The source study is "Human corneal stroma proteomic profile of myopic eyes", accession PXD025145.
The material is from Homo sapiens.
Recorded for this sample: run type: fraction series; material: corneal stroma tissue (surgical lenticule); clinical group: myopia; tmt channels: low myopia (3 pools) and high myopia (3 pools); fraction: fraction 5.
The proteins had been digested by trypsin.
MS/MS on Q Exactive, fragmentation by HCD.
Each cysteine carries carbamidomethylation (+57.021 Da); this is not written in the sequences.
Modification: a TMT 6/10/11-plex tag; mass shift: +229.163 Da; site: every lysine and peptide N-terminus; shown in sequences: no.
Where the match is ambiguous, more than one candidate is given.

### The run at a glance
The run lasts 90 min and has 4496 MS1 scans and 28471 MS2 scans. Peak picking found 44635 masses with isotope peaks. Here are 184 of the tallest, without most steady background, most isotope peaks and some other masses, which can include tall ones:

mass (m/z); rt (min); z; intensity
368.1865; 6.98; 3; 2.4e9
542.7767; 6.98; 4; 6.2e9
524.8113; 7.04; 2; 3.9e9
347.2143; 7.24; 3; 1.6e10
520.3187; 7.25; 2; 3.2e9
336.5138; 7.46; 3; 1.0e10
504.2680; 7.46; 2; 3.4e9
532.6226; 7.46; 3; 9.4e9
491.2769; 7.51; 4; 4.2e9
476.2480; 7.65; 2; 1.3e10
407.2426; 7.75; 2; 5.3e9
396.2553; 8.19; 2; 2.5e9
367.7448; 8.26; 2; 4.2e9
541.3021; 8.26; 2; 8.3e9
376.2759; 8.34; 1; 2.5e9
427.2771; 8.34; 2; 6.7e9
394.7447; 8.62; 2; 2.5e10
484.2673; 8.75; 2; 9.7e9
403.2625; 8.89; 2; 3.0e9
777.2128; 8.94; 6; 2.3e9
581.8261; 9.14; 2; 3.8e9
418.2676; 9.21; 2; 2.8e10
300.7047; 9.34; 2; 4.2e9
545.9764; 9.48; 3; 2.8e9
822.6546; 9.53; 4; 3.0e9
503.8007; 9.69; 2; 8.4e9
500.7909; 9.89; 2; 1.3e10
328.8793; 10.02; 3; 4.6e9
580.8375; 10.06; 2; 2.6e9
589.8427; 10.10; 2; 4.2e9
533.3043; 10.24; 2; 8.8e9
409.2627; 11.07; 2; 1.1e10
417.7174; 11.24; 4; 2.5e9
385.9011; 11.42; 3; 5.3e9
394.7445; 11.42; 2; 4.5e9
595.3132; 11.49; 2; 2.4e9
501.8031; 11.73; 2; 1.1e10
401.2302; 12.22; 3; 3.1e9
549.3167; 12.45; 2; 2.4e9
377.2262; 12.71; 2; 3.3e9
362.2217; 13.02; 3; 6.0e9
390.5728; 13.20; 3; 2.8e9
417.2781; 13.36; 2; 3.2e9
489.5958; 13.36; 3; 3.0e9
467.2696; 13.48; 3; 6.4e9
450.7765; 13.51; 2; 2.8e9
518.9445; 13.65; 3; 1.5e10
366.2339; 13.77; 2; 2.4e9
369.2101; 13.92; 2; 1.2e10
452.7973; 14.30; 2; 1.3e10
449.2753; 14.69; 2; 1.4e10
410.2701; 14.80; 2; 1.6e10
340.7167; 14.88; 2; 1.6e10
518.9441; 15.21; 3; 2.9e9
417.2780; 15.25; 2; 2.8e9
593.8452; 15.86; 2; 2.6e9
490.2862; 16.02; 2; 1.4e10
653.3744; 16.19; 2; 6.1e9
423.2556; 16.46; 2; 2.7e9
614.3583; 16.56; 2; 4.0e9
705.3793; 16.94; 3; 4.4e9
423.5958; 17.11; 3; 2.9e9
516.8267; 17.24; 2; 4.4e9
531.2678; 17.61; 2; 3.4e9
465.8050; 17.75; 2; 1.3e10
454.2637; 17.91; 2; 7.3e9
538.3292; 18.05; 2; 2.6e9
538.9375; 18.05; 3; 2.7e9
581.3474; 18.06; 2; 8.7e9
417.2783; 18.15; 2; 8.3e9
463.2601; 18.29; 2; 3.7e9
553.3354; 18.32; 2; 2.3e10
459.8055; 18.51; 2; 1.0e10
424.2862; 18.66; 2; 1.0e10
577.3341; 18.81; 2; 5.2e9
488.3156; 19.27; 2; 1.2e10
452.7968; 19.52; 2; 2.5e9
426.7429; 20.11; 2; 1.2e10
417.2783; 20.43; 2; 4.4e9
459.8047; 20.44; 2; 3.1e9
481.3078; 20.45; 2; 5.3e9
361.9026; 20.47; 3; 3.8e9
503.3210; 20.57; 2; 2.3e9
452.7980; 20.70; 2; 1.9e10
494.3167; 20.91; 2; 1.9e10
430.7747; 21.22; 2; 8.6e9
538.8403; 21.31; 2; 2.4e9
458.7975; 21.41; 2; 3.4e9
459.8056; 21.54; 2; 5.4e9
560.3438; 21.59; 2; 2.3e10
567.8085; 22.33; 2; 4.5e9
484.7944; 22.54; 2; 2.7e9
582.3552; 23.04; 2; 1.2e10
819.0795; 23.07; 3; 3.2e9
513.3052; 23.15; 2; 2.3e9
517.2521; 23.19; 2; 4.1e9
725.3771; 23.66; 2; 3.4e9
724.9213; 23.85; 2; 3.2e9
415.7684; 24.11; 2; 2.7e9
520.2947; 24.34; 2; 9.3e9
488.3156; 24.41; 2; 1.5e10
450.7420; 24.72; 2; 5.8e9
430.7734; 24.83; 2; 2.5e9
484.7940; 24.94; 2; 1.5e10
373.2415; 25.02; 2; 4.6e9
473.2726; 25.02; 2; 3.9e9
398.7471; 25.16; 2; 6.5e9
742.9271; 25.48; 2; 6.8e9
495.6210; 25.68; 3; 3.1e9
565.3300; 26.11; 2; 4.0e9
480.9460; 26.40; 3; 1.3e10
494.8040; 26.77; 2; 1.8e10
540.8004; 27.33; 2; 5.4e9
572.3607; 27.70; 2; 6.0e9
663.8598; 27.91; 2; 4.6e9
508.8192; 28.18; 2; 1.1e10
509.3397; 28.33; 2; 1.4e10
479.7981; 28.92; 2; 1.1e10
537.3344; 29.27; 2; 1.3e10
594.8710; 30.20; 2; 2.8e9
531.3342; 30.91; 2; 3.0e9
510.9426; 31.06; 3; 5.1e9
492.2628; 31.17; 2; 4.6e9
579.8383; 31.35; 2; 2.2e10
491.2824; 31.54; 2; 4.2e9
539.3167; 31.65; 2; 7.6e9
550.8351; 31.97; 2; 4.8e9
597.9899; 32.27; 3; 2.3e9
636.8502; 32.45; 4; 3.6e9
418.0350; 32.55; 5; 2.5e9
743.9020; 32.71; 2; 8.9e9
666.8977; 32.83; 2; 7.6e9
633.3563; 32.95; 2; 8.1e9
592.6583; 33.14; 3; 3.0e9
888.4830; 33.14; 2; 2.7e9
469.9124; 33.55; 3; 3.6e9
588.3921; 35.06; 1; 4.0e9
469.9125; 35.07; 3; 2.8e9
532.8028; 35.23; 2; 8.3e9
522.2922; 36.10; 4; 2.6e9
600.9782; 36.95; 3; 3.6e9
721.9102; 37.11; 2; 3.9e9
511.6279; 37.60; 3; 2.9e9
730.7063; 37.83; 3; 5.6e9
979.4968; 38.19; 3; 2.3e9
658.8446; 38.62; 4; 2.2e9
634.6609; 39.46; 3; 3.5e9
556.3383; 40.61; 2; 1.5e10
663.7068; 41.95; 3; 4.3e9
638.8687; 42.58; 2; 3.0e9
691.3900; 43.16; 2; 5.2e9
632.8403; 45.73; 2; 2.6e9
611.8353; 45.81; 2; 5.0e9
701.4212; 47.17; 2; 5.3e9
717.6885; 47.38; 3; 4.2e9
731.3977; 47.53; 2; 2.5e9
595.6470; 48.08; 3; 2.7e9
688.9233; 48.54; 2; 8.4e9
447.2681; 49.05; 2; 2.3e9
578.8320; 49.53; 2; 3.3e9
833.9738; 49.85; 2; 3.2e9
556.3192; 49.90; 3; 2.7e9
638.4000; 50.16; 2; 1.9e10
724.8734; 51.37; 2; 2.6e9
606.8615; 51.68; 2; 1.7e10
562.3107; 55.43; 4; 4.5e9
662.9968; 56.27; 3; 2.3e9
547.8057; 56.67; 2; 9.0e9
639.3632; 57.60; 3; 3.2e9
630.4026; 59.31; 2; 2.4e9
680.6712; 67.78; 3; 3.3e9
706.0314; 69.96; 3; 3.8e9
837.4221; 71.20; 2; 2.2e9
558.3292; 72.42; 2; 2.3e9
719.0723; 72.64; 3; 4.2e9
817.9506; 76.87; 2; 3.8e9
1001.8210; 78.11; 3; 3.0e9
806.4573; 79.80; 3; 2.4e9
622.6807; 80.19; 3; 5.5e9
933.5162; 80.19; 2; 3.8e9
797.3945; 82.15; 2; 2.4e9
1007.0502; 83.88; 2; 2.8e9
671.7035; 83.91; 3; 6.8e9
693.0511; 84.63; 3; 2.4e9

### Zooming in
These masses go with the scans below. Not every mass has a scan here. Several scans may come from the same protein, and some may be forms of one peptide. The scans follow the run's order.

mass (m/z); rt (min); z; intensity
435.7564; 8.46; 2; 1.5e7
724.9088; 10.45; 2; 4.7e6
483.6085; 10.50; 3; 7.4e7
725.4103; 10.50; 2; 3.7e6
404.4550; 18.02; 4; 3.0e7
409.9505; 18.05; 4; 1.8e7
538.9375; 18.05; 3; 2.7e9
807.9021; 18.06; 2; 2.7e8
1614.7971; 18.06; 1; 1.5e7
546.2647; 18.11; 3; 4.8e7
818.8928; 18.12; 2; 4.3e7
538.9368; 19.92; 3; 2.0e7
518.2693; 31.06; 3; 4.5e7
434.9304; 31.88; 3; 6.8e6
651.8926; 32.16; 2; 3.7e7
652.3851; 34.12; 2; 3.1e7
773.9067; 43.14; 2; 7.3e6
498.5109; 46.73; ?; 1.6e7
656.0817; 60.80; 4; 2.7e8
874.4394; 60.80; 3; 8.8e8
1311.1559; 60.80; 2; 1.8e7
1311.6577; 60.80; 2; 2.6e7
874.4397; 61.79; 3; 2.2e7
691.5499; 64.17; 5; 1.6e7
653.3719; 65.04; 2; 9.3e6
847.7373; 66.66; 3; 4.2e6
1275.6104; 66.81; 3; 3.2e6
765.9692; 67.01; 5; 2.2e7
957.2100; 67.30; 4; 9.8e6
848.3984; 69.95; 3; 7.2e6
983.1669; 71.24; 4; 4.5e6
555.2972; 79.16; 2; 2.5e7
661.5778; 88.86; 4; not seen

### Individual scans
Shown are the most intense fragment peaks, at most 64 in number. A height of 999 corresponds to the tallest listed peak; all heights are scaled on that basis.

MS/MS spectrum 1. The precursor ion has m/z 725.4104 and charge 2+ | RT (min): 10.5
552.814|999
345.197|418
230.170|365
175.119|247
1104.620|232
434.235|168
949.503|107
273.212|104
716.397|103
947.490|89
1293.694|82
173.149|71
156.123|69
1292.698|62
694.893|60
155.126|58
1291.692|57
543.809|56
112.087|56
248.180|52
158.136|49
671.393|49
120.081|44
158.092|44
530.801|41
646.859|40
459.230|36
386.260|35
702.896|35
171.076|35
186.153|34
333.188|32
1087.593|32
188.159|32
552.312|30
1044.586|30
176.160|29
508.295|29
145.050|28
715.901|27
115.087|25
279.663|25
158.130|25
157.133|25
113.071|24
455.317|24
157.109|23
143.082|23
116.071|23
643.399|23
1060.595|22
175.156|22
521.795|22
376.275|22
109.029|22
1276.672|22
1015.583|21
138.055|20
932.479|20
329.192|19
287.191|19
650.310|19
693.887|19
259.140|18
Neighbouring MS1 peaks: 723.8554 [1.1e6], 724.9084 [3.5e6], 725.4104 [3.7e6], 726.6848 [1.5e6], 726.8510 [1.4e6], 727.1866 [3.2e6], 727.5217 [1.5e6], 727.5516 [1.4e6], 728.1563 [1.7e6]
Best hit: DPKSETGTR with an M+1 precursor
Estimated probability: 0.98
From: Collagen alpha-2(VI) chain (COL6A2, P12110)
Fragment annotation: 175.119 [y1], 333.188 [y3], 434.235 [y4], 650.310 [y6], 1104.620 [y8], 552.814 [y8(2+)], 345.197 [b1], 1015.583 [b5], 508.295 [b5(2+)], 157.109 [y1-H2O], 158.092 [y1-NH3], 259.140 [y2-NH3], 1087.593 [y8-NH3], 543.809 [y8-H2O(2+)], 715.901 [precursor-H2O(2+)], 716.397 [precursor-NH3(2+)], 455.317 [internal-PK], 671.393 [internal-PKSE], 112.087 [imm. R-NH3], 230.170 [whole tag]

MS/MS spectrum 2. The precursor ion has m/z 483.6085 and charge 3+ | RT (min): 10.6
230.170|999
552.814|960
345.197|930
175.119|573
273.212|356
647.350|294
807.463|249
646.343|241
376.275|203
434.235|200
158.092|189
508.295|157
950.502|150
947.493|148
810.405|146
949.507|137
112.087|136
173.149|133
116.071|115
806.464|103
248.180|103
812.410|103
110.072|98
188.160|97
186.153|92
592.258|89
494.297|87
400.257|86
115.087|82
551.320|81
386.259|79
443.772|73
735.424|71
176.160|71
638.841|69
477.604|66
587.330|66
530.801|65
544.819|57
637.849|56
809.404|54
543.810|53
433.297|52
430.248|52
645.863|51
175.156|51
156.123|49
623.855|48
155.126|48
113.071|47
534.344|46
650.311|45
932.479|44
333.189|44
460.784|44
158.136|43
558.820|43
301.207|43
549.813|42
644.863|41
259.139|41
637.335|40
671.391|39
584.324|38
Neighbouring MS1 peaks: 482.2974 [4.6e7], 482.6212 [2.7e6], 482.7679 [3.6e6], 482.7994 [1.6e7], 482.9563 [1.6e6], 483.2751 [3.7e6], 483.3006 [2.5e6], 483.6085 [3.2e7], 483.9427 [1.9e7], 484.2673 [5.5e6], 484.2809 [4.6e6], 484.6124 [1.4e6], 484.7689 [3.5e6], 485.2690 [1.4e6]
Best hit: DPKSETGTR
Estimated probability: 0.99
From: Collagen alpha-2(VI) chain (COL6A2, P12110)
Fragment annotation: 175.119 [y1], 333.189 [y3], 434.235 [y4], 650.311 [y6], 552.814 [y8(2+)], 345.197 [b1], 400.257 [b3(2+)], 443.772 [b4(2+)], 508.295 [b5(2+)], 558.820 [b6(2+)], 587.330 [b7(2+)], 637.849 [b8(2+)], 158.092 [y1-NH3], 259.139 [y2-NH3], 543.810 [y8-H2O(2+)], 549.813 [b6-H2O(2+)], 477.604 [precursor-H2O(3+)], 671.391 [internal-PKSE], 112.087 [imm. R-NH3], 230.170 [whole tag]

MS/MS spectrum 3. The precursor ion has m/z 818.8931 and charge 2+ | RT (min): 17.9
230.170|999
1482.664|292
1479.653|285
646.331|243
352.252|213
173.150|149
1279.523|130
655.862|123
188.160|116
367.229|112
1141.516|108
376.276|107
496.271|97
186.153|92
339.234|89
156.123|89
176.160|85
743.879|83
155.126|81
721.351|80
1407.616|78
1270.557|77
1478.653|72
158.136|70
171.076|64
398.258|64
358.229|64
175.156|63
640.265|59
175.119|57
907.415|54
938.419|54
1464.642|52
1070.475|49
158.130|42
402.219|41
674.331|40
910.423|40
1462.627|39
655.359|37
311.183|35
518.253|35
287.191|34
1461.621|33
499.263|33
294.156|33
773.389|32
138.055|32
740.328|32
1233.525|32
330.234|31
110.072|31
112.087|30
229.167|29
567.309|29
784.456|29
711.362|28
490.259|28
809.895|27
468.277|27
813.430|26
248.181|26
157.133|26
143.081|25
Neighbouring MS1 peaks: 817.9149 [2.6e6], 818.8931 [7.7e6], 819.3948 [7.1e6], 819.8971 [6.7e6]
Best hit: HEAYGECYK + a sodium ion in place of a proton (+21.982 Da) (site open)
Estimated probability: 0.90
From: Collagen alpha-2(VI) chain (COL6A2, P12110)
Fragment annotation: 376.276 [y1], 907.415 [y5], 1070.475 [y6], 1141.516 [y7], 1270.557 [y8], 367.229 [b1], 496.271 [b2], 567.309 [b3], 938.419 [b6], 339.234 [a1], 468.277 [a2], 910.423 [a6], 809.895 [precursor-H2O(2+)], 110.072 [imm. H], 230.170 [whole tag]

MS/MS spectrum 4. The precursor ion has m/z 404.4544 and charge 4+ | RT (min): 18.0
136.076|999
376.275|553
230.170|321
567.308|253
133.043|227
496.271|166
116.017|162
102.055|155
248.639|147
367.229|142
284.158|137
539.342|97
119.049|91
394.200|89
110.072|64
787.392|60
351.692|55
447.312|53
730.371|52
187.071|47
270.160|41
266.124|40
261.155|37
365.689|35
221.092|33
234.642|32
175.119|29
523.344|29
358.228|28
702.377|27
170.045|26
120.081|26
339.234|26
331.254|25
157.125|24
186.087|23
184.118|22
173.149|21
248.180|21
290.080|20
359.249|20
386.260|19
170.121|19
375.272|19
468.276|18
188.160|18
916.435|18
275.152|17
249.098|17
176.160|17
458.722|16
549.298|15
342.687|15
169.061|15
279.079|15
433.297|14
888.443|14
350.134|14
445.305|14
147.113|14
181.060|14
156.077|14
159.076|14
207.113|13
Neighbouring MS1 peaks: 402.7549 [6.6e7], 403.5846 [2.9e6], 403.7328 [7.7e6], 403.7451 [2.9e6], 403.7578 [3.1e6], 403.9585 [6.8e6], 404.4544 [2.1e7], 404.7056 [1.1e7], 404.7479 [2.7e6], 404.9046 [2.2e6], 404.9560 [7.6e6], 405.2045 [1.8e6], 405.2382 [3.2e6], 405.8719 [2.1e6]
Against scan 3, this peptide measures about 21.98 Da lighter. Shared peaks include scan 3's b1, b2, b3 and y1. Shifted by that mass: that scan's b6 to 916.435.
Best hit: HEAYGECYK
Estimated probability: 0.99
From: Collagen alpha-2(VI) chain (COL6A2, P12110)
Fragment annotation: 376.275 [y1], 539.342 [y2], 367.229 [b1], 184.118 [b1(2+)], 496.271 [b2], 248.639 [b2(2+)], 567.308 [b3], 284.158 [b3(2+)], 730.371 [b4], 365.689 [b4(2+)], 787.392 [b5], 394.200 [b5(2+)], 916.435 [b6], 458.722 [b6(2+)], 359.249 [y1-NH3], 549.298 [b3-H2O], 275.152 [b3-H2O(2+)], 339.234 [a1], 468.276 [a2], 702.377 [a4], 888.443 [a6], 159.076 [internal-GE-CO], 169.061 [internal-GE-H2O], 187.071 [internal-GE], 221.092 [internal-YG], 290.080 [internal-EC], 350.134 [internal-YGE], 102.055 [imm. E], 110.072 [imm. H], 133.043 [imm. C(cam)], 136.076 [imm. Y], 230.170 [whole tag]

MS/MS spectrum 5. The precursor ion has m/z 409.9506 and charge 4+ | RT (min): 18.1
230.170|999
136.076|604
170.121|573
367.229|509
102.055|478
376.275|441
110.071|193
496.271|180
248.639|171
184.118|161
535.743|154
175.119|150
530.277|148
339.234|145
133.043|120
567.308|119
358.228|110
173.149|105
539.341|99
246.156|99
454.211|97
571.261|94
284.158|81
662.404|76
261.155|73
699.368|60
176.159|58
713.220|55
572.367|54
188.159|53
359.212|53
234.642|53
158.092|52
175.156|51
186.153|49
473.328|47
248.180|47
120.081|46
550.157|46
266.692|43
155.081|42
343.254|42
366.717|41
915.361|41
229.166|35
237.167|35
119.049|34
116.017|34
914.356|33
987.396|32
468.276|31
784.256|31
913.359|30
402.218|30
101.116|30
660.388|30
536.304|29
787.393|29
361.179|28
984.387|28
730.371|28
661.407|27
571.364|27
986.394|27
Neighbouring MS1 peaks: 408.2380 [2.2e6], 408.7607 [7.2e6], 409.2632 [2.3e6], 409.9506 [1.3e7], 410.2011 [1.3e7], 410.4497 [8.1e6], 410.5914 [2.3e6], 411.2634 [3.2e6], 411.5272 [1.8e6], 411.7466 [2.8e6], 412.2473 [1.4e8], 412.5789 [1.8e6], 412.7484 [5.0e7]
The same neutral mass as scan 3, in a different charge state and at about the same time. Shared peaks include that scan's b1, b2, b3 and y1.
Best hit: HEAYGECYK, carrying a sodium ion in place of a proton (+21.982 Da) at an undetermined site
Estimated probability: 0.90
From: Collagen alpha-2(VI) chain (COL6A2, P12110)
Fragment annotation: 376.275 [y1], 539.341 [y2], 699.368 [y3], 454.211 [y5(2+)], 535.743 [y6(2+)], 571.261 [y7(2+)], 367.229 [b1], 184.118 [b1(2+)], 496.271 [b2], 248.639 [b2(2+)], 567.308 [b3], 284.158 [b3(2+)], 730.371 [b4], 787.393 [b5], 339.234 [a1], 468.276 [a2], 102.055 [imm. E], 110.071 [imm. H], 133.043 [imm. C(cam)], 136.076 [imm. Y], 230.170 [whole tag]

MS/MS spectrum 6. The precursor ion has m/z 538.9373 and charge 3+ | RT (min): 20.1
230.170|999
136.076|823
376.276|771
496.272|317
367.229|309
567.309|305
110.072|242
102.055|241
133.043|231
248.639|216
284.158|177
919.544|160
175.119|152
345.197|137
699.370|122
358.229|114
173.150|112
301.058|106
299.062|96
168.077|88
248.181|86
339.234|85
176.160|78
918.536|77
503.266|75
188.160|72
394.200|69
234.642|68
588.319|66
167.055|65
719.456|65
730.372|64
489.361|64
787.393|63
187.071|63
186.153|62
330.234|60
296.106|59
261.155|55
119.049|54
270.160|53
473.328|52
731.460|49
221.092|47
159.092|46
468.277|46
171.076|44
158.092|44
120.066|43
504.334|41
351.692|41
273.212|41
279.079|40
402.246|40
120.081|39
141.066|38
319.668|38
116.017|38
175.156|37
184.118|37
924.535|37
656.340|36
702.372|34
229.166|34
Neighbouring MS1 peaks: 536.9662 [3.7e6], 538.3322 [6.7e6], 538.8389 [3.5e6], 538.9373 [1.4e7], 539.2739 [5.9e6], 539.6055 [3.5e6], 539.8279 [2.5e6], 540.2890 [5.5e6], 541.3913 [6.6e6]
The same neutral mass as scan 4, at another charge, but 2 min later. The peaks in common include that scan's b2, b2(2+), b3, b3(2+), b4, b5, b5(2+) and y1.
Best hit: HEAYGECYK
Estimated probability: 0.99
From: Collagen alpha-2(VI) chain (COL6A2, P12110)
Fragment annotation: 376.276 [y1], 699.370 [y3], 367.229 [b1], 184.118 [b1(2+)], 496.272 [b2], 248.639 [b2(2+)], 567.309 [b3], 284.158 [b3(2+)], 730.372 [b4], 787.393 [b5], 394.200 [b5(2+)], 339.234 [a1], 468.277 [a2], 702.372 [a4], 187.071 [internal-GE], 221.092 [internal-YG], 102.055 [imm. E], 110.072 [imm. H], 133.043 [imm. C(cam)], 136.076 [imm. Y], 230.170 [whole tag]

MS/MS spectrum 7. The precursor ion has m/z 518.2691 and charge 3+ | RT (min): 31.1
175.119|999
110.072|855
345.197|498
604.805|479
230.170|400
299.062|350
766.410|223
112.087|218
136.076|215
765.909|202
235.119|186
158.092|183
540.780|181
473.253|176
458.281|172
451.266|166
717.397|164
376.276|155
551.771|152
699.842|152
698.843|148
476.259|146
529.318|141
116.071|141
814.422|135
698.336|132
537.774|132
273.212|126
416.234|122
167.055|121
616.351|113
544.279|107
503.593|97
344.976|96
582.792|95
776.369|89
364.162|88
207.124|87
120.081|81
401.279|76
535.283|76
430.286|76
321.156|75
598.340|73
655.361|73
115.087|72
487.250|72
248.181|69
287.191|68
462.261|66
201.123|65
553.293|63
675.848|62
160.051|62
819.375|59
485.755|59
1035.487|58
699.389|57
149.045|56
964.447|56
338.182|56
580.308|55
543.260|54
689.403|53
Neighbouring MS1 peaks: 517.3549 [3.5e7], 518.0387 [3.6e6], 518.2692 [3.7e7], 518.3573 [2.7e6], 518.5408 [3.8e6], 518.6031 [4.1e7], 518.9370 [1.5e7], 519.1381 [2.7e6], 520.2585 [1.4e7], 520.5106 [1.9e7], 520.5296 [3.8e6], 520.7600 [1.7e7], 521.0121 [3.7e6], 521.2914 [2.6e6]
Best hit: DIASTPHELYR with a sodium ion in place of a proton (+21.982 Da) (unlocalised)
Estimated probability: 0.90
From: Collagen alpha-2(VI) chain (COL6A2, P12110)
Fragment annotation: 175.119 [y1], 338.182 [y2], 451.266 [y3], 604.805 [y10(2+)], 345.197 [b1], 458.281 [b2], 529.318 [b3], 616.351 [b4], 717.397 [b5], 476.259 [b7(2+)], 551.771 [b8(2+)], 158.092 [y1-NH3], 321.156 [y2-NH3], 819.375 [y6-NH3], 598.340 [b4-H2O], 699.389 [b5-H2O], 430.286 [a2], 689.403 [a5], 207.124 [internal-PH-CO], 235.119 [internal-PH], 110.072 [imm. H], 112.087 [imm. R-NH3], 136.076 [imm. Y], 230.170 [whole tag]

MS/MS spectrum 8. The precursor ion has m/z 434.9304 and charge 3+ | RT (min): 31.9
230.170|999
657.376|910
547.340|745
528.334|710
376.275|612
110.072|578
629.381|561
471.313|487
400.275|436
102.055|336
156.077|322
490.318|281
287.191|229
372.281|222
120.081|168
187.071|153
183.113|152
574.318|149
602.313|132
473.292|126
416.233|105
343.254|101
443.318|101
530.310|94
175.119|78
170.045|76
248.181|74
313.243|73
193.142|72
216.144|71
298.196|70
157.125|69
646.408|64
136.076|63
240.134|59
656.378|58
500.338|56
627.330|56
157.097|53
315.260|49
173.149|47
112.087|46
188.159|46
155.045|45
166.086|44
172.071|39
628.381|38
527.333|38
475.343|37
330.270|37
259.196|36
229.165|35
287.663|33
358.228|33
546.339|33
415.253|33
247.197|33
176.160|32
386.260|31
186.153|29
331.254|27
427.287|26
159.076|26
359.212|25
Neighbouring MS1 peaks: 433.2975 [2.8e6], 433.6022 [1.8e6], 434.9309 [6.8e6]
Best hit: GLAGEVGNK
Estimated probability: 0.99
From: Collagen alpha-2(VI) chain (COL6A2, P12110)
Fragment annotation: 376.275 [y1], 490.318 [y2], 547.340 [y3], 646.408 [y4], 287.191 [b1], 400.275 [b2], 471.313 [b3], 528.334 [b4], 657.376 [b5], 473.292 [y2-NH3], 530.310 [y3-NH3], 629.381 [y4-NH3], 259.196 [a1], 372.281 [a2], 443.318 [a3], 500.338 [a4], 157.097 [internal-VG], 159.076 [internal-GE-CO], 172.071 [internal-GN], 187.071 [internal-GE], 102.055 [imm. E], 230.170 [whole tag]

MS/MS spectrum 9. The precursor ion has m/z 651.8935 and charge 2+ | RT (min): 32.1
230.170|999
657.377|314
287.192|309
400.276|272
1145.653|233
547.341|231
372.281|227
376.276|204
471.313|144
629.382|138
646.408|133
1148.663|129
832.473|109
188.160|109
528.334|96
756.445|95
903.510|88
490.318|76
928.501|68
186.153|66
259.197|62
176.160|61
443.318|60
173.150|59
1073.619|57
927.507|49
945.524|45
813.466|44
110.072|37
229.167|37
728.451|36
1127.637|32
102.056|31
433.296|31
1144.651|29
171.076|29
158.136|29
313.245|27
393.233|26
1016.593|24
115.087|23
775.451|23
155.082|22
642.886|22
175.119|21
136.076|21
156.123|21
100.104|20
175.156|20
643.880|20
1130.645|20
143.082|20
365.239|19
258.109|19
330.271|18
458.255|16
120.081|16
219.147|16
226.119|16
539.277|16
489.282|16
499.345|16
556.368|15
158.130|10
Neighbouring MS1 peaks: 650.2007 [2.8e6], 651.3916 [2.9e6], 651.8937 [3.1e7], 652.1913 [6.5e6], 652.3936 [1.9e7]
The same neutral mass as scan 8, in a different charge state and at about the same time. Recurring here: scan 8's b2, b3, b4, b5, y1, y2, y3 and y4.
Best hit: GLAGEVGNK
Estimated probability: 0.99
From: Collagen alpha-2(VI) chain (COL6A2, P12110)
Fragment annotation: 376.276 [y1], 490.318 [y2], 547.341 [y3], 646.408 [y4], 775.451 [y5], 832.473 [y6], 903.510 [y7], 1016.593 [y8], 287.192 [b1], 400.276 [b2], 471.313 [b3], 528.334 [b4], 657.377 [b5], 756.445 [b6], 813.466 [b7], 927.507 [b8], 629.382 [y4-NH3], 259.197 [a1], 372.281 [a2], 443.318 [a3], 728.451 [a6], 642.886 [precursor-H2O(2+)], 258.109 [internal-AGE], 102.056 [imm. E], 230.170 [whole tag]

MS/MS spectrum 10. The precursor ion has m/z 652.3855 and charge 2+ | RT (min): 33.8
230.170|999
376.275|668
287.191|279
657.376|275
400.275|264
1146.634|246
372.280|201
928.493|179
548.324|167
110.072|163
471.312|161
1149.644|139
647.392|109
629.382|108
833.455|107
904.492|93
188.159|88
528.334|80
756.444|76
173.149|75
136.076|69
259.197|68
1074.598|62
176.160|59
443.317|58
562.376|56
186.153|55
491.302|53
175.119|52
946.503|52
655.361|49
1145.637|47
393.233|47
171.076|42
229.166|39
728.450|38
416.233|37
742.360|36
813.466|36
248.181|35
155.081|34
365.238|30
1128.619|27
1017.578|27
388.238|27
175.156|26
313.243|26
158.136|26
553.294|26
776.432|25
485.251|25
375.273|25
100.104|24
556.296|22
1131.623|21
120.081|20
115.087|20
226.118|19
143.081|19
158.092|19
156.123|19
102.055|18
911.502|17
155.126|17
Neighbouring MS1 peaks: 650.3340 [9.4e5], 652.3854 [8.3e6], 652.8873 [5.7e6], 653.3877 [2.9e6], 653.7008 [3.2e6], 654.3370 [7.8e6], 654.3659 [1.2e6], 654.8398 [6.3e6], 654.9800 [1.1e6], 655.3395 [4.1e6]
Against scan 9, the neutral mass is about 0.98 Da heavier. Shared peaks include scan 9's b1, b2, b3, b4, b5, b6, b7 and y1. Moved by the same mass: that scan's b8 to 928.493, y2 to 491.302, y3 to 548.324, y4 to 647.392, y5 to 776.432.
Best hit: GLAGEVGN(+0.98)K
Estimated probability: 0.99
From: Collagen alpha-2(VI) chain (COL6A2, P12110)
Fragment annotation: 376.275 [y1], 491.302 [y2], 548.324 [y3], 647.392 [y4], 776.432 [y5], 833.455 [y6], 904.492 [y7], 1017.578 [y8], 287.191 [b1], 400.275 [b2], 471.312 [b3], 528.334 [b4], 657.376 [b5], 756.444 [b6], 813.466 [b7], 928.493 [b8], 629.382 [y4-H2O], 259.197 [a1], 372.280 [a2], 443.317 [a3], 728.450 [a6], 102.055 [imm. E], 230.170 [whole tag]

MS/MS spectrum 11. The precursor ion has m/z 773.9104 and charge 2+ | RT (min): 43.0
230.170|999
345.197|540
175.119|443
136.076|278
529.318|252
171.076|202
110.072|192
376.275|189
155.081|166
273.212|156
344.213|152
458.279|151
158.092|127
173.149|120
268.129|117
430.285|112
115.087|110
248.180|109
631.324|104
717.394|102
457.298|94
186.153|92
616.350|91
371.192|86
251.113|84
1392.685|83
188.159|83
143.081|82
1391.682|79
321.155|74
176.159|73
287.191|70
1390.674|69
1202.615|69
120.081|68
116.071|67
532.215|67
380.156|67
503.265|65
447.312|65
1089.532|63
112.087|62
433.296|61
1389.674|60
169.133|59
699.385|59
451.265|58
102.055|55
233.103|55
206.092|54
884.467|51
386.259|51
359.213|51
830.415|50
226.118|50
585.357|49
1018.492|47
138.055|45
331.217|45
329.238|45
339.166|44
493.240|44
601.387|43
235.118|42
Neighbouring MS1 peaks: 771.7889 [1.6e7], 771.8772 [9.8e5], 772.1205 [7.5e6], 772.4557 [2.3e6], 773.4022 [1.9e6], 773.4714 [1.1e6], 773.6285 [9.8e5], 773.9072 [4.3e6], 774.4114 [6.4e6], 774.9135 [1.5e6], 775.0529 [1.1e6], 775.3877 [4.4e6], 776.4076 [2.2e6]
Compared with scan 7, this peptide measures about 5.98 Da lighter. Shared peaks include that scan's b1, b2, b3, b4, b5, y1 and y3.
Best hit: DIASTP(+15.99)HELYR
Estimated probability: 0.55
Lower-ranked matches: DIASTPH(+15.99)ELYR (0.20)
Same sequence; the site is what is uncertain.
From: Collagen alpha-2(VI) chain (COL6A2, P12110), if the peptide is right
Fragment annotation (first sequence): 175.119 [y1], 451.265 [y3], 830.415 [y6], 1018.492 [y8], 1089.532 [y9], 1202.615 [y10], 345.197 [b1], 458.279 [b2], 529.318 [b3], 616.350 [b4], 717.394 [b5], 158.092 [y1-NH3], 321.155 [y2-NH3], 699.385 [b5-H2O], 430.285 [a2], 380.156 [internal-P(+15.99)HE], 493.240 [internal-P(+15.99)HEL], 102.055 [imm. E], 110.072 [imm. H], 112.087 [imm. R-NH3], 136.076 [imm. Y], 230.170 [whole tag]

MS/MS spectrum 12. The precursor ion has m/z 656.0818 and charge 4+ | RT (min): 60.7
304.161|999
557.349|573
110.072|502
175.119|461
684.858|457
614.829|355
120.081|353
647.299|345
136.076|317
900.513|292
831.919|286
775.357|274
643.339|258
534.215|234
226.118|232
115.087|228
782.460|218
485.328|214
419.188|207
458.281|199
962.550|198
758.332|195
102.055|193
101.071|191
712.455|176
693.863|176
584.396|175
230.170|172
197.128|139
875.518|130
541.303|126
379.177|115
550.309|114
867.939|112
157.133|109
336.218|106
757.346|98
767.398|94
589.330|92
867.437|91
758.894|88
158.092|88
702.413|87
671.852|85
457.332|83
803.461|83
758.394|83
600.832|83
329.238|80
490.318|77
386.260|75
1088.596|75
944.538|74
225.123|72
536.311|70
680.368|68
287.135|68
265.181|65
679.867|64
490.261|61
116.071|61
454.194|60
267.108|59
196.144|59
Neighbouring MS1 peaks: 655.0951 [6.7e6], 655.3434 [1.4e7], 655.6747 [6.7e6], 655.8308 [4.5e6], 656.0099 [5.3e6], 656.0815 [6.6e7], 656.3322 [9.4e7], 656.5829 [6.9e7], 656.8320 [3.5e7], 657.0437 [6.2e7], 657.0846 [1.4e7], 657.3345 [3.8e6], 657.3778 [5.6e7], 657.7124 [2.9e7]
Best hit: VGVVQYSHEGTFEAIQLDDER
Estimated probability: 0.99
From: Collagen alpha-2(VI) chain (COL6A2, P12110)
Fragment annotation: 175.119 [y1], 304.161 [y2], 419.188 [y3], 534.215 [y4], 647.299 [y5], 775.357 [y6], 329.238 [b1], 386.260 [b2], 485.328 [b3], 584.396 [b4], 712.455 [b5], 875.518 [b6], 962.550 [b7], 550.309 [b8(2+)], 614.829 [b9(2+)], 643.339 [b10(2+)], 693.863 [b11(2+)], 767.398 [b12(2+)], 831.919 [b13(2+)], 867.437 [b14(2+)], 158.092 [y1-NH3], 287.135 [y2-NH3], 757.346 [y6-H2O], 758.332 [y6-NH3], 379.177 [y6-H2O(2+)], 944.538 [b7-H2O], 541.303 [b8-H2O(2+)], 684.858 [b11-H2O(2+)], 758.394 [b12-H2O(2+)], 457.332 [a3], 267.108 [internal-HE], 101.071 [imm. Q], 102.055 [imm. E], 110.072 [imm. H], 120.081 [imm. F], 136.076 [imm. Y], 230.170 [whole tag], 758.894 [b12-H2O(2+) M+1], 867.939 [b14(2+) M+1]

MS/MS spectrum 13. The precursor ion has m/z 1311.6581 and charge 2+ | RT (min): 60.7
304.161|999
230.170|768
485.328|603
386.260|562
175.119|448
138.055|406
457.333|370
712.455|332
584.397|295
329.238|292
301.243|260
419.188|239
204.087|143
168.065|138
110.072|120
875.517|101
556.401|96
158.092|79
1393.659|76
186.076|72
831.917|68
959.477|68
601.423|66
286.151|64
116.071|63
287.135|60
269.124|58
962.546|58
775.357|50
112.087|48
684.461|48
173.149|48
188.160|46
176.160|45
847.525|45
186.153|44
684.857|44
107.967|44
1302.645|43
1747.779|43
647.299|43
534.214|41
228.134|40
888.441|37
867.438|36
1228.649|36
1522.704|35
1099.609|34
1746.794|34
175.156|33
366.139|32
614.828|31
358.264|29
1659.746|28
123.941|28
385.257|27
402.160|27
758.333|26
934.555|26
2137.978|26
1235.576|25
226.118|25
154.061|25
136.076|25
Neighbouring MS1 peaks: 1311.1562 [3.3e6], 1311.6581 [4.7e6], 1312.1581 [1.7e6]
Best hit: VGVVQYSHEGTFEAIQLDDER with an M+1 precursor
Estimated probability: 0.99
From: Collagen alpha-2(VI) chain (COL6A2, P12110)
Fragment annotation: 175.119 [y1], 304.161 [y2], 419.188 [y3], 534.214 [y4], 647.299 [y5], 775.357 [y6], 888.441 [y7], 959.477 [y8], 1393.659 [y12], 1522.704 [y13], 1659.746 [y14], 1746.794 [y15], 329.238 [b1], 386.260 [b2], 485.328 [b3], 584.397 [b4], 712.455 [b5], 875.517 [b6], 962.546 [b7], 1099.609 [b8], 1228.649 [b9], 831.917 [b13(2+)], 867.438 [b14(2+)], 158.092 [y1-NH3], 286.151 [y2-H2O], 287.135 [y2-NH3], 402.160 [y3-NH3], 758.333 [y6-NH3], 684.857 [b11-H2O(2+)], 301.243 [a1], 358.264 [a2], 457.333 [a3], 556.401 [a4], 684.461 [a5], 847.525 [a6], 934.555 [a7], 1302.645 [precursor-NH3(2+)], 228.134 [internal-VQ], 110.072 [imm. H], 112.087 [imm. R-NH3], 136.076 [imm. Y], 230.170 [whole tag]

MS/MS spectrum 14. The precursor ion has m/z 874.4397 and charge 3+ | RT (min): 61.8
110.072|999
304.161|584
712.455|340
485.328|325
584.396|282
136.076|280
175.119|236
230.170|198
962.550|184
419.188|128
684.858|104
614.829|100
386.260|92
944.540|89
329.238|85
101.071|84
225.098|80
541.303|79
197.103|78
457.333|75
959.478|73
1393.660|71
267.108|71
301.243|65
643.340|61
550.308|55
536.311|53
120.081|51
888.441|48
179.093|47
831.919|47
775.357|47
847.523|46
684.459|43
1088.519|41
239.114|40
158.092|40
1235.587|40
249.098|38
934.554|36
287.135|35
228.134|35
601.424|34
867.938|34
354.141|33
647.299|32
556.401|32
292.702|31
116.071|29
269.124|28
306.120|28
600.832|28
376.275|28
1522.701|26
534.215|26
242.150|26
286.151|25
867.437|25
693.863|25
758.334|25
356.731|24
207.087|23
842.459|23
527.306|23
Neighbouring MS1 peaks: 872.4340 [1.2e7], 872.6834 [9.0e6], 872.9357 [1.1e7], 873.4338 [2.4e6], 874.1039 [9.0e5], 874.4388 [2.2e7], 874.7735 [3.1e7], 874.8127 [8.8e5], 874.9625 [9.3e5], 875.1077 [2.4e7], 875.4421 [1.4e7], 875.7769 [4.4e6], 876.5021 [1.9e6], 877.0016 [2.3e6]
The same neutral mass as scan 12, in a different charge state. Shared peaks include scan 12's b13(2+), b14(2+), y1, y2, y3, y4, y5 and y6.
Best hit: VGVVQYSHEGTFEAIQLDDER
Estimated probability: 0.99
From: Collagen alpha-2(VI) chain (COL6A2, P12110)
Fragment annotation: 175.119 [y1], 304.161 [y2], 419.188 [y3], 534.215 [y4], 647.299 [y5], 775.357 [y6], 888.441 [y7], 959.478 [y8], 1088.519 [y9], 1235.587 [y10], 1393.660 [y12], 1522.701 [y13], 329.238 [b1], 386.260 [b2], 485.328 [b3], 584.396 [b4], 712.455 [b5], 962.550 [b7], 550.308 [b8(2+)], 614.829 [b9(2+)], 643.340 [b10(2+)], 693.863 [b11(2+)], 831.919 [b13(2+)], 867.437 [b14(2+)], 158.092 [y1-NH3], 286.151 [y2-H2O], 287.135 [y2-NH3], 758.334 [y6-NH3], 944.540 [b7-H2O], 541.303 [b8-H2O(2+)], 684.858 [b11-H2O(2+)], 301.243 [a1], 457.333 [a3], 556.401 [a4], 684.459 [a5], 934.554 [a7], 197.103 [internal-SH-CO], 207.087 [internal-SH-H2O], 225.098 [internal-SH], 228.134 [internal-VQ], 239.114 [internal-HE-CO], 242.150 [internal-IQ], 249.098 [internal-HE-H2O], 267.108 [internal-HE], 354.141 [internal-SHE], 101.071 [imm. Q], 110.072 [imm. H], 120.081 [imm. F], 136.076 [imm. Y], 230.170 [whole tag], 867.938 [b14(2+) M+1]

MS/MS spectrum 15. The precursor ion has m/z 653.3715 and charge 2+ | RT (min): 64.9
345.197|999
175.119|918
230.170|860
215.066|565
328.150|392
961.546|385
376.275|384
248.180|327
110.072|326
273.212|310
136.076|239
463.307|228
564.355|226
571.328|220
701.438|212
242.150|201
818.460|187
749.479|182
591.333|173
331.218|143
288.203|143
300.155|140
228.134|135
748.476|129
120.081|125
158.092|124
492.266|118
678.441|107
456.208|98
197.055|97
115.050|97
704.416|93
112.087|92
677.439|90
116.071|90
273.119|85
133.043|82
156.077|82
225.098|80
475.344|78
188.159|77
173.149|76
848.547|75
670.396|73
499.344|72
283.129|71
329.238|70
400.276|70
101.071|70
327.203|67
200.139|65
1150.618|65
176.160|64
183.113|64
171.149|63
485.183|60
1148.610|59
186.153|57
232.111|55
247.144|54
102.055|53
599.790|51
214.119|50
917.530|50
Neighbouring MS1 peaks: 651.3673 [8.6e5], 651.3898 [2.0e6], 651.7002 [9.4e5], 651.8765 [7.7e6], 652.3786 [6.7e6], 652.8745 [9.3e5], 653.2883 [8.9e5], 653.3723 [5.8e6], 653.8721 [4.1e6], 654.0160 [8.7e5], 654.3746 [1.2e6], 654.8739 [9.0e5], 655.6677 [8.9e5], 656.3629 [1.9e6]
Best hit: N(+0.98)FVINVVN(+0.98)R
Estimated probability: 0.99
From: Collagen alpha-2(VI) chain (COL6A2, P12110)
Fragment annotation: 175.119 [y1], 961.546 [y8], 345.197 [b1], 492.266 [b2], 591.333 [b3], 704.416 [b4], 818.460 [b5], 917.530 [b6], 158.092 [y1-NH3], 273.119 [y2-NH3], 327.203 [internal-VIN], 112.087 [imm. R-NH3], 120.081 [imm. F], 230.170 [whole tag]

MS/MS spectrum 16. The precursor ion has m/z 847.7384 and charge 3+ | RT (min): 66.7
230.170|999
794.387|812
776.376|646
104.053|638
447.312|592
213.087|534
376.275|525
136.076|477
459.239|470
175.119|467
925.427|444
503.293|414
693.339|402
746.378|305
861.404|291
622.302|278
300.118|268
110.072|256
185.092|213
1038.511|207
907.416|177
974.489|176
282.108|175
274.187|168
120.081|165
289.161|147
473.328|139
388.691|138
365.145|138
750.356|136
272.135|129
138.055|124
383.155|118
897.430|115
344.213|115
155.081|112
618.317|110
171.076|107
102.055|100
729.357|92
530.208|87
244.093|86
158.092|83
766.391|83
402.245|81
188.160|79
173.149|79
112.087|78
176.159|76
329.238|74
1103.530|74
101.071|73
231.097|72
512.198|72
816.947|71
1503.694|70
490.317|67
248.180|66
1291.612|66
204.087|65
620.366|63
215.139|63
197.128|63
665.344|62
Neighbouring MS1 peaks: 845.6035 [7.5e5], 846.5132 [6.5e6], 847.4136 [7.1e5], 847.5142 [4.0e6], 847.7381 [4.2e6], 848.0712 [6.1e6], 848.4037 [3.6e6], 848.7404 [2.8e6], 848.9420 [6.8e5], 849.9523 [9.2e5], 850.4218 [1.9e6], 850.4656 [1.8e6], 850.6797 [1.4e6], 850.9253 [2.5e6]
Best hit: NDYATMLPDSTEIDQDTINR
Estimated probability: 0.99
From: Collagen alpha-2(VI) chain (COL6A2, P12110)
Fragment annotation: 175.119 [y1], 289.161 [y2], 402.245 [y3], 503.293 [y4], 618.317 [y5], 746.378 [y6], 861.404 [y7], 974.489 [y8], 1103.530 [y9], 1291.612 [y11], 1503.694 [y13], 344.213 [b1], 459.239 [b2], 622.302 [b3], 693.339 [b4], 794.387 [b5], 925.427 [b6], 1038.511 [b7], 158.092 [y1-NH3], 272.135 [y2-NH3], 729.357 [y6-NH3], 776.376 [b5-H2O], 907.416 [b6-H2O], 665.344 [a4], 766.391 [a5], 897.430 [a6], 185.092 [internal-PD-CO], 197.128 [internal-TI-H2O], 213.087 [internal-PD], 215.139 [internal-TI], 231.097 [internal-TE], 244.093 [internal-DQ], 282.108 [internal-PDS-H2O], 300.118 [internal-PDS], 530.208 [internal-PDSTE], 101.071 [imm. Q], 102.055 [imm. E], 104.053 [imm. M], 112.087 [imm. R-NH3], 136.076 [imm. Y], 230.170 [whole tag]

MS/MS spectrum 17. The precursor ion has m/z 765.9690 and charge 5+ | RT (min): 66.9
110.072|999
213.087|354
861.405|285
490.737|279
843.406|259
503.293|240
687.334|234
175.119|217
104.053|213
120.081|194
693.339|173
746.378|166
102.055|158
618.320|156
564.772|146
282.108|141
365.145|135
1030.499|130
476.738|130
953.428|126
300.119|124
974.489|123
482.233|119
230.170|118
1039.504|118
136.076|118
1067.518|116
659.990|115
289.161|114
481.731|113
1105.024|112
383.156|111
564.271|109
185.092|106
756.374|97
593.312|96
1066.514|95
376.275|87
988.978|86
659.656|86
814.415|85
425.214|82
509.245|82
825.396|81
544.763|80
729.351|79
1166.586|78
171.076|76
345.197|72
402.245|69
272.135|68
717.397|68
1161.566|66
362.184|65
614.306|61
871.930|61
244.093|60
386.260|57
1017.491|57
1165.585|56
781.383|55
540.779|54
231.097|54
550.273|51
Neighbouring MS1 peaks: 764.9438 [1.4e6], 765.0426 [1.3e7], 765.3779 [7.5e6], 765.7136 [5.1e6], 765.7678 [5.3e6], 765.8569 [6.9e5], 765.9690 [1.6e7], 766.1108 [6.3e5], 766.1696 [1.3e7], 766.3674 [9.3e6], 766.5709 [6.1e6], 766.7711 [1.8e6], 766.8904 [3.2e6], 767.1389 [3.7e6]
Best hit: DIASTPHELYRN(+0.98)DYATMLPDSTEIDQDTINR with an M+1 precursor
Estimated probability: 0.90
From: Collagen alpha-2(VI) chain (COL6A2, P12110)
Fragment annotation: 175.119 [y1], 289.161 [y2], 402.245 [y3], 503.293 [y4], 618.320 [y5], 746.378 [y6], 861.405 [y7], 974.489 [y8], 345.197 [b1], 717.397 [b5], 540.779 [b8(2+)], 814.415 [b12(2+)], 871.930 [b13(2+)], 988.978 [b15(2+)], 659.656 [b15(3+)], 1039.504 [b16(2+)], 693.339 [b16(3+)], 1105.024 [b17(2+)], 1161.566 [b18(2+)], 272.135 [y2-NH3], 729.351 [y6-NH3], 1030.499 [b16-H2O(2+)], 185.092 [internal-PD-CO], 213.087 [internal-PD], 231.097 [internal-TE], 244.093 [internal-DQ], 282.108 [internal-PDS-H2O], 300.119 [internal-PDS], 102.055 [imm. E], 104.053 [imm. M], 110.072 [imm. H], 136.076 [imm. Y], 230.170 [whole tag], 659.990 [b15(3+) M+1]

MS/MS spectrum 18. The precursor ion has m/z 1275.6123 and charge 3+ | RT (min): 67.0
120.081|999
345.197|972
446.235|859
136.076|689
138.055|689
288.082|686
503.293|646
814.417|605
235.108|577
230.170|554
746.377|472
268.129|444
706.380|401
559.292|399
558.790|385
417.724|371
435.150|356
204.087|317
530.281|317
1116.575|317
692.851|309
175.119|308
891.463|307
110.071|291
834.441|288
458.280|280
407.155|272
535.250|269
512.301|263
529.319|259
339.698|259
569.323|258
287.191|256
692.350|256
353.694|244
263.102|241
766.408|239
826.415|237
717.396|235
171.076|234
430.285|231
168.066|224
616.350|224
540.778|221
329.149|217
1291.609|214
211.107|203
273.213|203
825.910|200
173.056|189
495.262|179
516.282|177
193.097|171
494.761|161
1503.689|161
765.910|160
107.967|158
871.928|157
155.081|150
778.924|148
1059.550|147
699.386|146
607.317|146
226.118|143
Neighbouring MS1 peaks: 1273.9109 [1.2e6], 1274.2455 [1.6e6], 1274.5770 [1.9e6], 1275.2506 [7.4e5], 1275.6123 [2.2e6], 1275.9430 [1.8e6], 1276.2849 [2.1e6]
Relative to scan 16, this peptide measures about 1283.62 Da heavier. Recurring here: scan 16's y1, y4, y6, y11 and y13.
Best hit: DIASTPHELYRN(+0.98)DYATMLPDSTEIDQDTINR
Estimated probability: 0.90
From: Collagen alpha-2(VI) chain (COL6A2, P12110)
Fragment annotation: 175.119 [y1], 503.293 [y4], 746.377 [y6], 1291.609 [y11], 1503.689 [y13], 345.197 [b1], 458.280 [b2], 529.319 [b3], 616.350 [b4], 717.396 [b5], 540.778 [b8(2+)], 814.417 [b12(2+)], 871.928 [b13(2+)], 699.386 [b5-H2O], 430.285 [a2], 110.071 [imm. H], 136.076 [imm. Y], 230.170 [whole tag]

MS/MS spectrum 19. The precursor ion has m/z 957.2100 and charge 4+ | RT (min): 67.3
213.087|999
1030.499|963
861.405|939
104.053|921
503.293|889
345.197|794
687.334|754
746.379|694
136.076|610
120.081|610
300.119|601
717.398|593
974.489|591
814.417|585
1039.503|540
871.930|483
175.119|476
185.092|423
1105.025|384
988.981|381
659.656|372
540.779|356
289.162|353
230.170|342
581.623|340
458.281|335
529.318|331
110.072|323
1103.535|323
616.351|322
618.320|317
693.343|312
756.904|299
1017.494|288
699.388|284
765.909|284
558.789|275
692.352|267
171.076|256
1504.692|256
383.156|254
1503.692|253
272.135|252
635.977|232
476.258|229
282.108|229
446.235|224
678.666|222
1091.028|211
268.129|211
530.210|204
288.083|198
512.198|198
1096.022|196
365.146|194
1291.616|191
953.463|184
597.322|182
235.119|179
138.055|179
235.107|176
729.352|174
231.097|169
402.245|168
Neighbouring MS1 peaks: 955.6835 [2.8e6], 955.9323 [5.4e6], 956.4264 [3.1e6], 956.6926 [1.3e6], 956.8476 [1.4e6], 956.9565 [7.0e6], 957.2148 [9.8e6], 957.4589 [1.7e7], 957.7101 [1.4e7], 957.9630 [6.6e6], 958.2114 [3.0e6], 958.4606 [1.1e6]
Best hit: DIASTPHELYRN(+0.98)DYATMLPDSTEIDQDTINR with an M+1 precursor
Estimated probability: 0.90
From: Collagen alpha-2(VI) chain (COL6A2, P12110)
Fragment annotation: 175.119 [y1], 289.162 [y2], 402.245 [y3], 503.293 [y4], 618.320 [y5], 746.379 [y6], 861.405 [y7], 974.489 [y8], 1103.535 [y9], 1291.616 [y11], 1503.692 [y13], 345.197 [b1], 458.281 [b2], 529.318 [b3], 616.351 [b4], 717.398 [b5], 476.258 [b7(2+)], 540.779 [b8(2+)], 597.322 [b9(2+)], 756.904 [b11(2+)], 814.417 [b12(2+)], 871.930 [b13(2+)], 581.623 [b13(3+)], 953.463 [b14(2+)], 635.977 [b14(3+)], 988.981 [b15(2+)], 659.656 [b15(3+)], 1039.503 [b16(2+)], 693.343 [b16(3+)], 1105.025 [b17(2+)], 272.135 [y2-NH3], 729.352 [y6-NH3], 699.388 [b5-H2O], 1030.499 [b16-H2O(2+)], 1096.022 [b17-H2O(2+)], 185.092 [internal-PD-CO], 213.087 [internal-PD], 231.097 [internal-TE], 235.107 [internal-YA], 235.119 [internal-PH], 282.108 [internal-PDS-H2O], 300.119 [internal-PDS], 530.210 [internal-PDSTE], 104.053 [imm. M], 110.072 [imm. H], 136.076 [imm. Y], 230.170 [whole tag], 1504.692 [y13 M+1]

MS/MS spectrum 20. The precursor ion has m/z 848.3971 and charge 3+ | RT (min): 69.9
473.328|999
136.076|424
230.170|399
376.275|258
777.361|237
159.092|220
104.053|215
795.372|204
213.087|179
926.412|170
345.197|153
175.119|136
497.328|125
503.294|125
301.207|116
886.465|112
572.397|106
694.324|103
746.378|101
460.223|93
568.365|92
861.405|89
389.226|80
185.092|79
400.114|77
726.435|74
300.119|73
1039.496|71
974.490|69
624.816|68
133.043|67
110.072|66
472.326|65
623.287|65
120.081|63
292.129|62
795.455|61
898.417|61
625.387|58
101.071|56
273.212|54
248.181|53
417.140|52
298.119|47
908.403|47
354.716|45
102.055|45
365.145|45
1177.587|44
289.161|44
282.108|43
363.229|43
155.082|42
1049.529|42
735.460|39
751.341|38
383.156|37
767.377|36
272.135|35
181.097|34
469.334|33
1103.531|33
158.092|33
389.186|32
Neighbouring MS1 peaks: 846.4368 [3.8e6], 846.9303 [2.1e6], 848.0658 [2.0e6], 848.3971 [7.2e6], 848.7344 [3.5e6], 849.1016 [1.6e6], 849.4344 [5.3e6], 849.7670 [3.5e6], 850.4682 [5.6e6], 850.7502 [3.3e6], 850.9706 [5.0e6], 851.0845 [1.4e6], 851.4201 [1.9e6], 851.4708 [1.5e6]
Best hit: N(+0.98)DYATMLPDSTEIDQDTINR with an M+1 precursor
Estimated probability: 0.90
From: Collagen alpha-2(VI) chain (COL6A2, P12110)
Fragment annotation: 175.119 [y1], 289.161 [y2], 503.294 [y4], 746.378 [y6], 861.405 [y7], 974.490 [y8], 1103.531 [y9], 345.197 [b1], 460.223 [b2], 623.287 [b3], 694.324 [b4], 795.372 [b5], 926.412 [b6], 1039.496 [b7], 158.092 [y1-NH3], 272.135 [y2-NH3], 777.361 [b5-H2O], 908.403 [b6-H2O], 767.377 [a5], 898.417 [a6], 282.108 [internal-PDS-H2O], 300.119 [internal-PDS], 101.071 [imm. Q], 102.055 [imm. E], 104.053 [imm. M], 136.076 [imm. Y], 230.170 [whole tag]

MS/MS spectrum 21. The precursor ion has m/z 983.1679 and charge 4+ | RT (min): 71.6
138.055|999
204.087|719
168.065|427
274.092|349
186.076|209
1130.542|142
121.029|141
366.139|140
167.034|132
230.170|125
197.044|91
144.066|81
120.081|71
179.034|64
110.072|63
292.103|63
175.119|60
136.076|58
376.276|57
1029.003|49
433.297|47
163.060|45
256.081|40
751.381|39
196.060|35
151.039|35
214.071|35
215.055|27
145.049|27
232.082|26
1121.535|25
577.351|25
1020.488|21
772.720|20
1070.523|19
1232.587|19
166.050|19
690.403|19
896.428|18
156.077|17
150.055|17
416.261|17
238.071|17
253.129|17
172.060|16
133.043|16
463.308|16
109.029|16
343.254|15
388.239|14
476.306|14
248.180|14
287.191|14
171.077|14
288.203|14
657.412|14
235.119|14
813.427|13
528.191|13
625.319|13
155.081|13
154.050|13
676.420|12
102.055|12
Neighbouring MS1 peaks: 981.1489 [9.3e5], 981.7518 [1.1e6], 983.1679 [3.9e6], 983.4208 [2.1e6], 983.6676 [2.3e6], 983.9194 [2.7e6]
Best hit: GTFTDCALAN(+1872.65)MTEQIR
Estimated probability: 0.90
From: Collagen alpha-2(VI) chain (COL6A2, P12110)
Fragment annotation: 175.119 [y1], 288.203 [y2], 416.261 [y3], 287.191 [b1], 388.239 [b2], 751.381 [b5], 138.055 [ox HexNAc fragment], 144.066 [ox HexNAc fragment], 168.065 [ox HexNAc-2H2O], 186.076 [ox HexNAc-H2O], 204.087 [ox HexNAc], 274.092 [ox NeuAc-H2O], 292.103 [ox NeuAc], 366.139 [ox HexHexNAc], 528.191 [ox Hex2HexNAc], 1029.003 [Y0(2+)], 1130.542 [Y1(2+)], 102.055 [imm. E], 120.081 [imm. F], 133.043 [imm. C(cam)], 230.170 [whole tag]

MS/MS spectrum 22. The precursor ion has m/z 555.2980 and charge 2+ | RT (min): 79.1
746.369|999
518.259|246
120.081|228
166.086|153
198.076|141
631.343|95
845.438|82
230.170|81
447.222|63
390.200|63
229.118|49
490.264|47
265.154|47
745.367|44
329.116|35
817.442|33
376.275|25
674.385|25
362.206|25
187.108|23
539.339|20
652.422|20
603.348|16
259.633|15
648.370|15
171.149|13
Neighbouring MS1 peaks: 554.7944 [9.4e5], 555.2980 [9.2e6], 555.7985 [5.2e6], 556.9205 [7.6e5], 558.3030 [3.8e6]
Best hit: CGALDVVF
Estimated probability: 0.99
From: Collagen alpha-2(VI) chain (COL6A2, P12110)
Fragment annotation: 166.086 [y1], 265.154 [y2], 390.200 [b1], 447.222 [b2], 518.259 [b3], 631.343 [b4], 746.369 [b5], 845.438 [b6], 362.206 [a1], 490.264 [a3], 603.348 [a4], 817.442 [a6], 229.118 [internal-LD], 120.081 [imm. F], 230.170 [whole tag]

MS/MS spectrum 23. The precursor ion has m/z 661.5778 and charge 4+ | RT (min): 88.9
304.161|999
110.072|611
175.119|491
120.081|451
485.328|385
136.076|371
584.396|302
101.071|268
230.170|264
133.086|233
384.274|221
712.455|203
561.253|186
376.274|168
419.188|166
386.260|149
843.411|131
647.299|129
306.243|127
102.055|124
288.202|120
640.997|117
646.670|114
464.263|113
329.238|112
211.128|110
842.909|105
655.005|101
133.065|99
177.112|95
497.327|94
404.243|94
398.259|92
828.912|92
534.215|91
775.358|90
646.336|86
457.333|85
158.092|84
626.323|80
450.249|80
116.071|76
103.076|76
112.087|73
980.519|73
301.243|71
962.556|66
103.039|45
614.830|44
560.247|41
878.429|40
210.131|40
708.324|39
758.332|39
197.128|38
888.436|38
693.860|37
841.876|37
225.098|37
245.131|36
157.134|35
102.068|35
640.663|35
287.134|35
Against scan 12, this peptide measures about 21.98 Da heavier. Recurring here: scan 12's b9(2+), b11(2+), y1, y2, y3, y4, y5 and y6. Moved by the same mass, divided by the ion's charge: scan 12's b13(2+) to 842.909, b14(2+) to 878.429.
Best hit: VGVVQYSHEGTFEAIQLDDER + a sodium ion in place of a proton (+21.982 Da) (site open)
Estimated probability: 0.90
From: Collagen alpha-2(VI) chain (COL6A2, P12110)
Fragment annotation: 175.119 [y1], 304.161 [y2], 419.188 [y3], 534.215 [y4], 647.299 [y5], 775.358 [y6], 888.436 [y7], 708.324 [y12(2+)], 561.253 [y14(3+)], 329.238 [b1], 386.260 [b2], 485.328 [b3], 584.396 [b4], 712.455 [b5], 962.556 [b7], 614.830 [b9(2+)], 693.860 [b11(2+)], 842.909 [b13(2+)], 878.429 [b14(2+)], 158.092 [y1-NH3], 287.134 [y2-NH3], 758.332 [y6-NH3], 301.243 [a1], 457.333 [a3], 225.098 [internal-SH], 101.071 [imm. Q], 102.055 [imm. E], 110.072 [imm. H], 112.087 [imm. R-NH3], 120.081 [imm. F], 136.076 [imm. Y], 230.170 [whole tag], 843.411 [b13(2+) M+1]

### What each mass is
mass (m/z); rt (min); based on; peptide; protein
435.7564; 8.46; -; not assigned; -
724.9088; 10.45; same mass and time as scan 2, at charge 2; DPKSETGTR; COL6A2
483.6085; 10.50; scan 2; DPKSETGTR; COL6A2
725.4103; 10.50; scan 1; DPKSETGTR with an M+1 precursor; COL6A2
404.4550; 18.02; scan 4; HEAYGECYK; COL6A2
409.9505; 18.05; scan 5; HEAYGECYK, carrying a sodium ion in place of a proton (+21.982 Da) at an undetermined site; COL6A2
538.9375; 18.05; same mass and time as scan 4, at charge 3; HEAYGECYK; COL6A2
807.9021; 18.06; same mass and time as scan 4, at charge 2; HEAYGECYK; COL6A2
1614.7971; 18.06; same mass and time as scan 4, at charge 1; HEAYGECYK; COL6A2
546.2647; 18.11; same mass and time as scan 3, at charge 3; HEAYGECYK with a sodium ion in place of a proton (+21.982 Da); the site is not settled; COL6A2
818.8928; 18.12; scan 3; HEAYGECYK with a sodium ion in place of a proton (+21.982 Da) (unlocalised); COL6A2
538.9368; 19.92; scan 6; HEAYGECYK; COL6A2
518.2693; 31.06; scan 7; DIASTPHELYR, carrying a sodium ion in place of a proton (+21.982 Da) at an undetermined site; COL6A2
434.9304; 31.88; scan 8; GLAGEVGNK; COL6A2
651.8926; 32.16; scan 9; GLAGEVGNK; COL6A2
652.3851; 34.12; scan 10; GLAGEVGN(+0.98)K; COL6A2
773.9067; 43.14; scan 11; DIASTP(+15.99)HELYR (uncertain); COL6A2, if the peptide is right
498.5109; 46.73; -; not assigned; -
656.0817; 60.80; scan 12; VGVVQYSHEGTFEAIQLDDER; COL6A2
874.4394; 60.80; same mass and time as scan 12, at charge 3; VGVVQYSHEGTFEAIQLDDER; COL6A2
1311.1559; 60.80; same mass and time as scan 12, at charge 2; VGVVQYSHEGTFEAIQLDDER; COL6A2
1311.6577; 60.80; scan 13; VGVVQYSHEGTFEAIQLDDER with an M+1 precursor; COL6A2
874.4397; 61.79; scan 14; VGVVQYSHEGTFEAIQLDDER; COL6A2
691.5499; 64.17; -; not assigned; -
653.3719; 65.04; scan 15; N(+0.98)FVINVVN(+0.98)R; COL6A2
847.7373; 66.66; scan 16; NDYATMLPDSTEIDQDTINR; COL6A2
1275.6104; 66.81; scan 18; DIASTPHELYRN(+0.98)DYATMLPDSTEIDQDTINR; COL6A2
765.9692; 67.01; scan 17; DIASTPHELYRN(+0.98)DYATMLPDSTEIDQDTINR with an M+1 precursor; COL6A2
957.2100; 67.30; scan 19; DIASTPHELYRN(+0.98)DYATMLPDSTEIDQDTINR with an M+1 precursor; COL6A2
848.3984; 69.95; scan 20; N(+0.98)DYATMLPDSTEIDQDTINR with an M+1 precursor; COL6A2
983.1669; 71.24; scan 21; GTFTDCALAN(+1872.65)MTEQIR; COL6A2
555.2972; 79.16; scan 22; CGALDVVF; COL6A2
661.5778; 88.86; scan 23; VGVVQYSHEGTFEAIQLDDER plus a sodium ion in place of a proton (+21.982 Da), site not determined; COL6A2

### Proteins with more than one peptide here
- Scans 1, 2, 3, 4, 5, 6, 7, 8, 9, 10, 12, 13, 14, 15, 16, 17, 18, 19, 20, 21, 22 and 23: 10 peptides of Collagen alpha-2(VI) chain (COL6A2, P12110). These scans cover residues 131-146, 203-233, 240-248, 454-462, 611-618, 636-644 and 651-680 of its 1019 residues. Scan 11 may belong here too.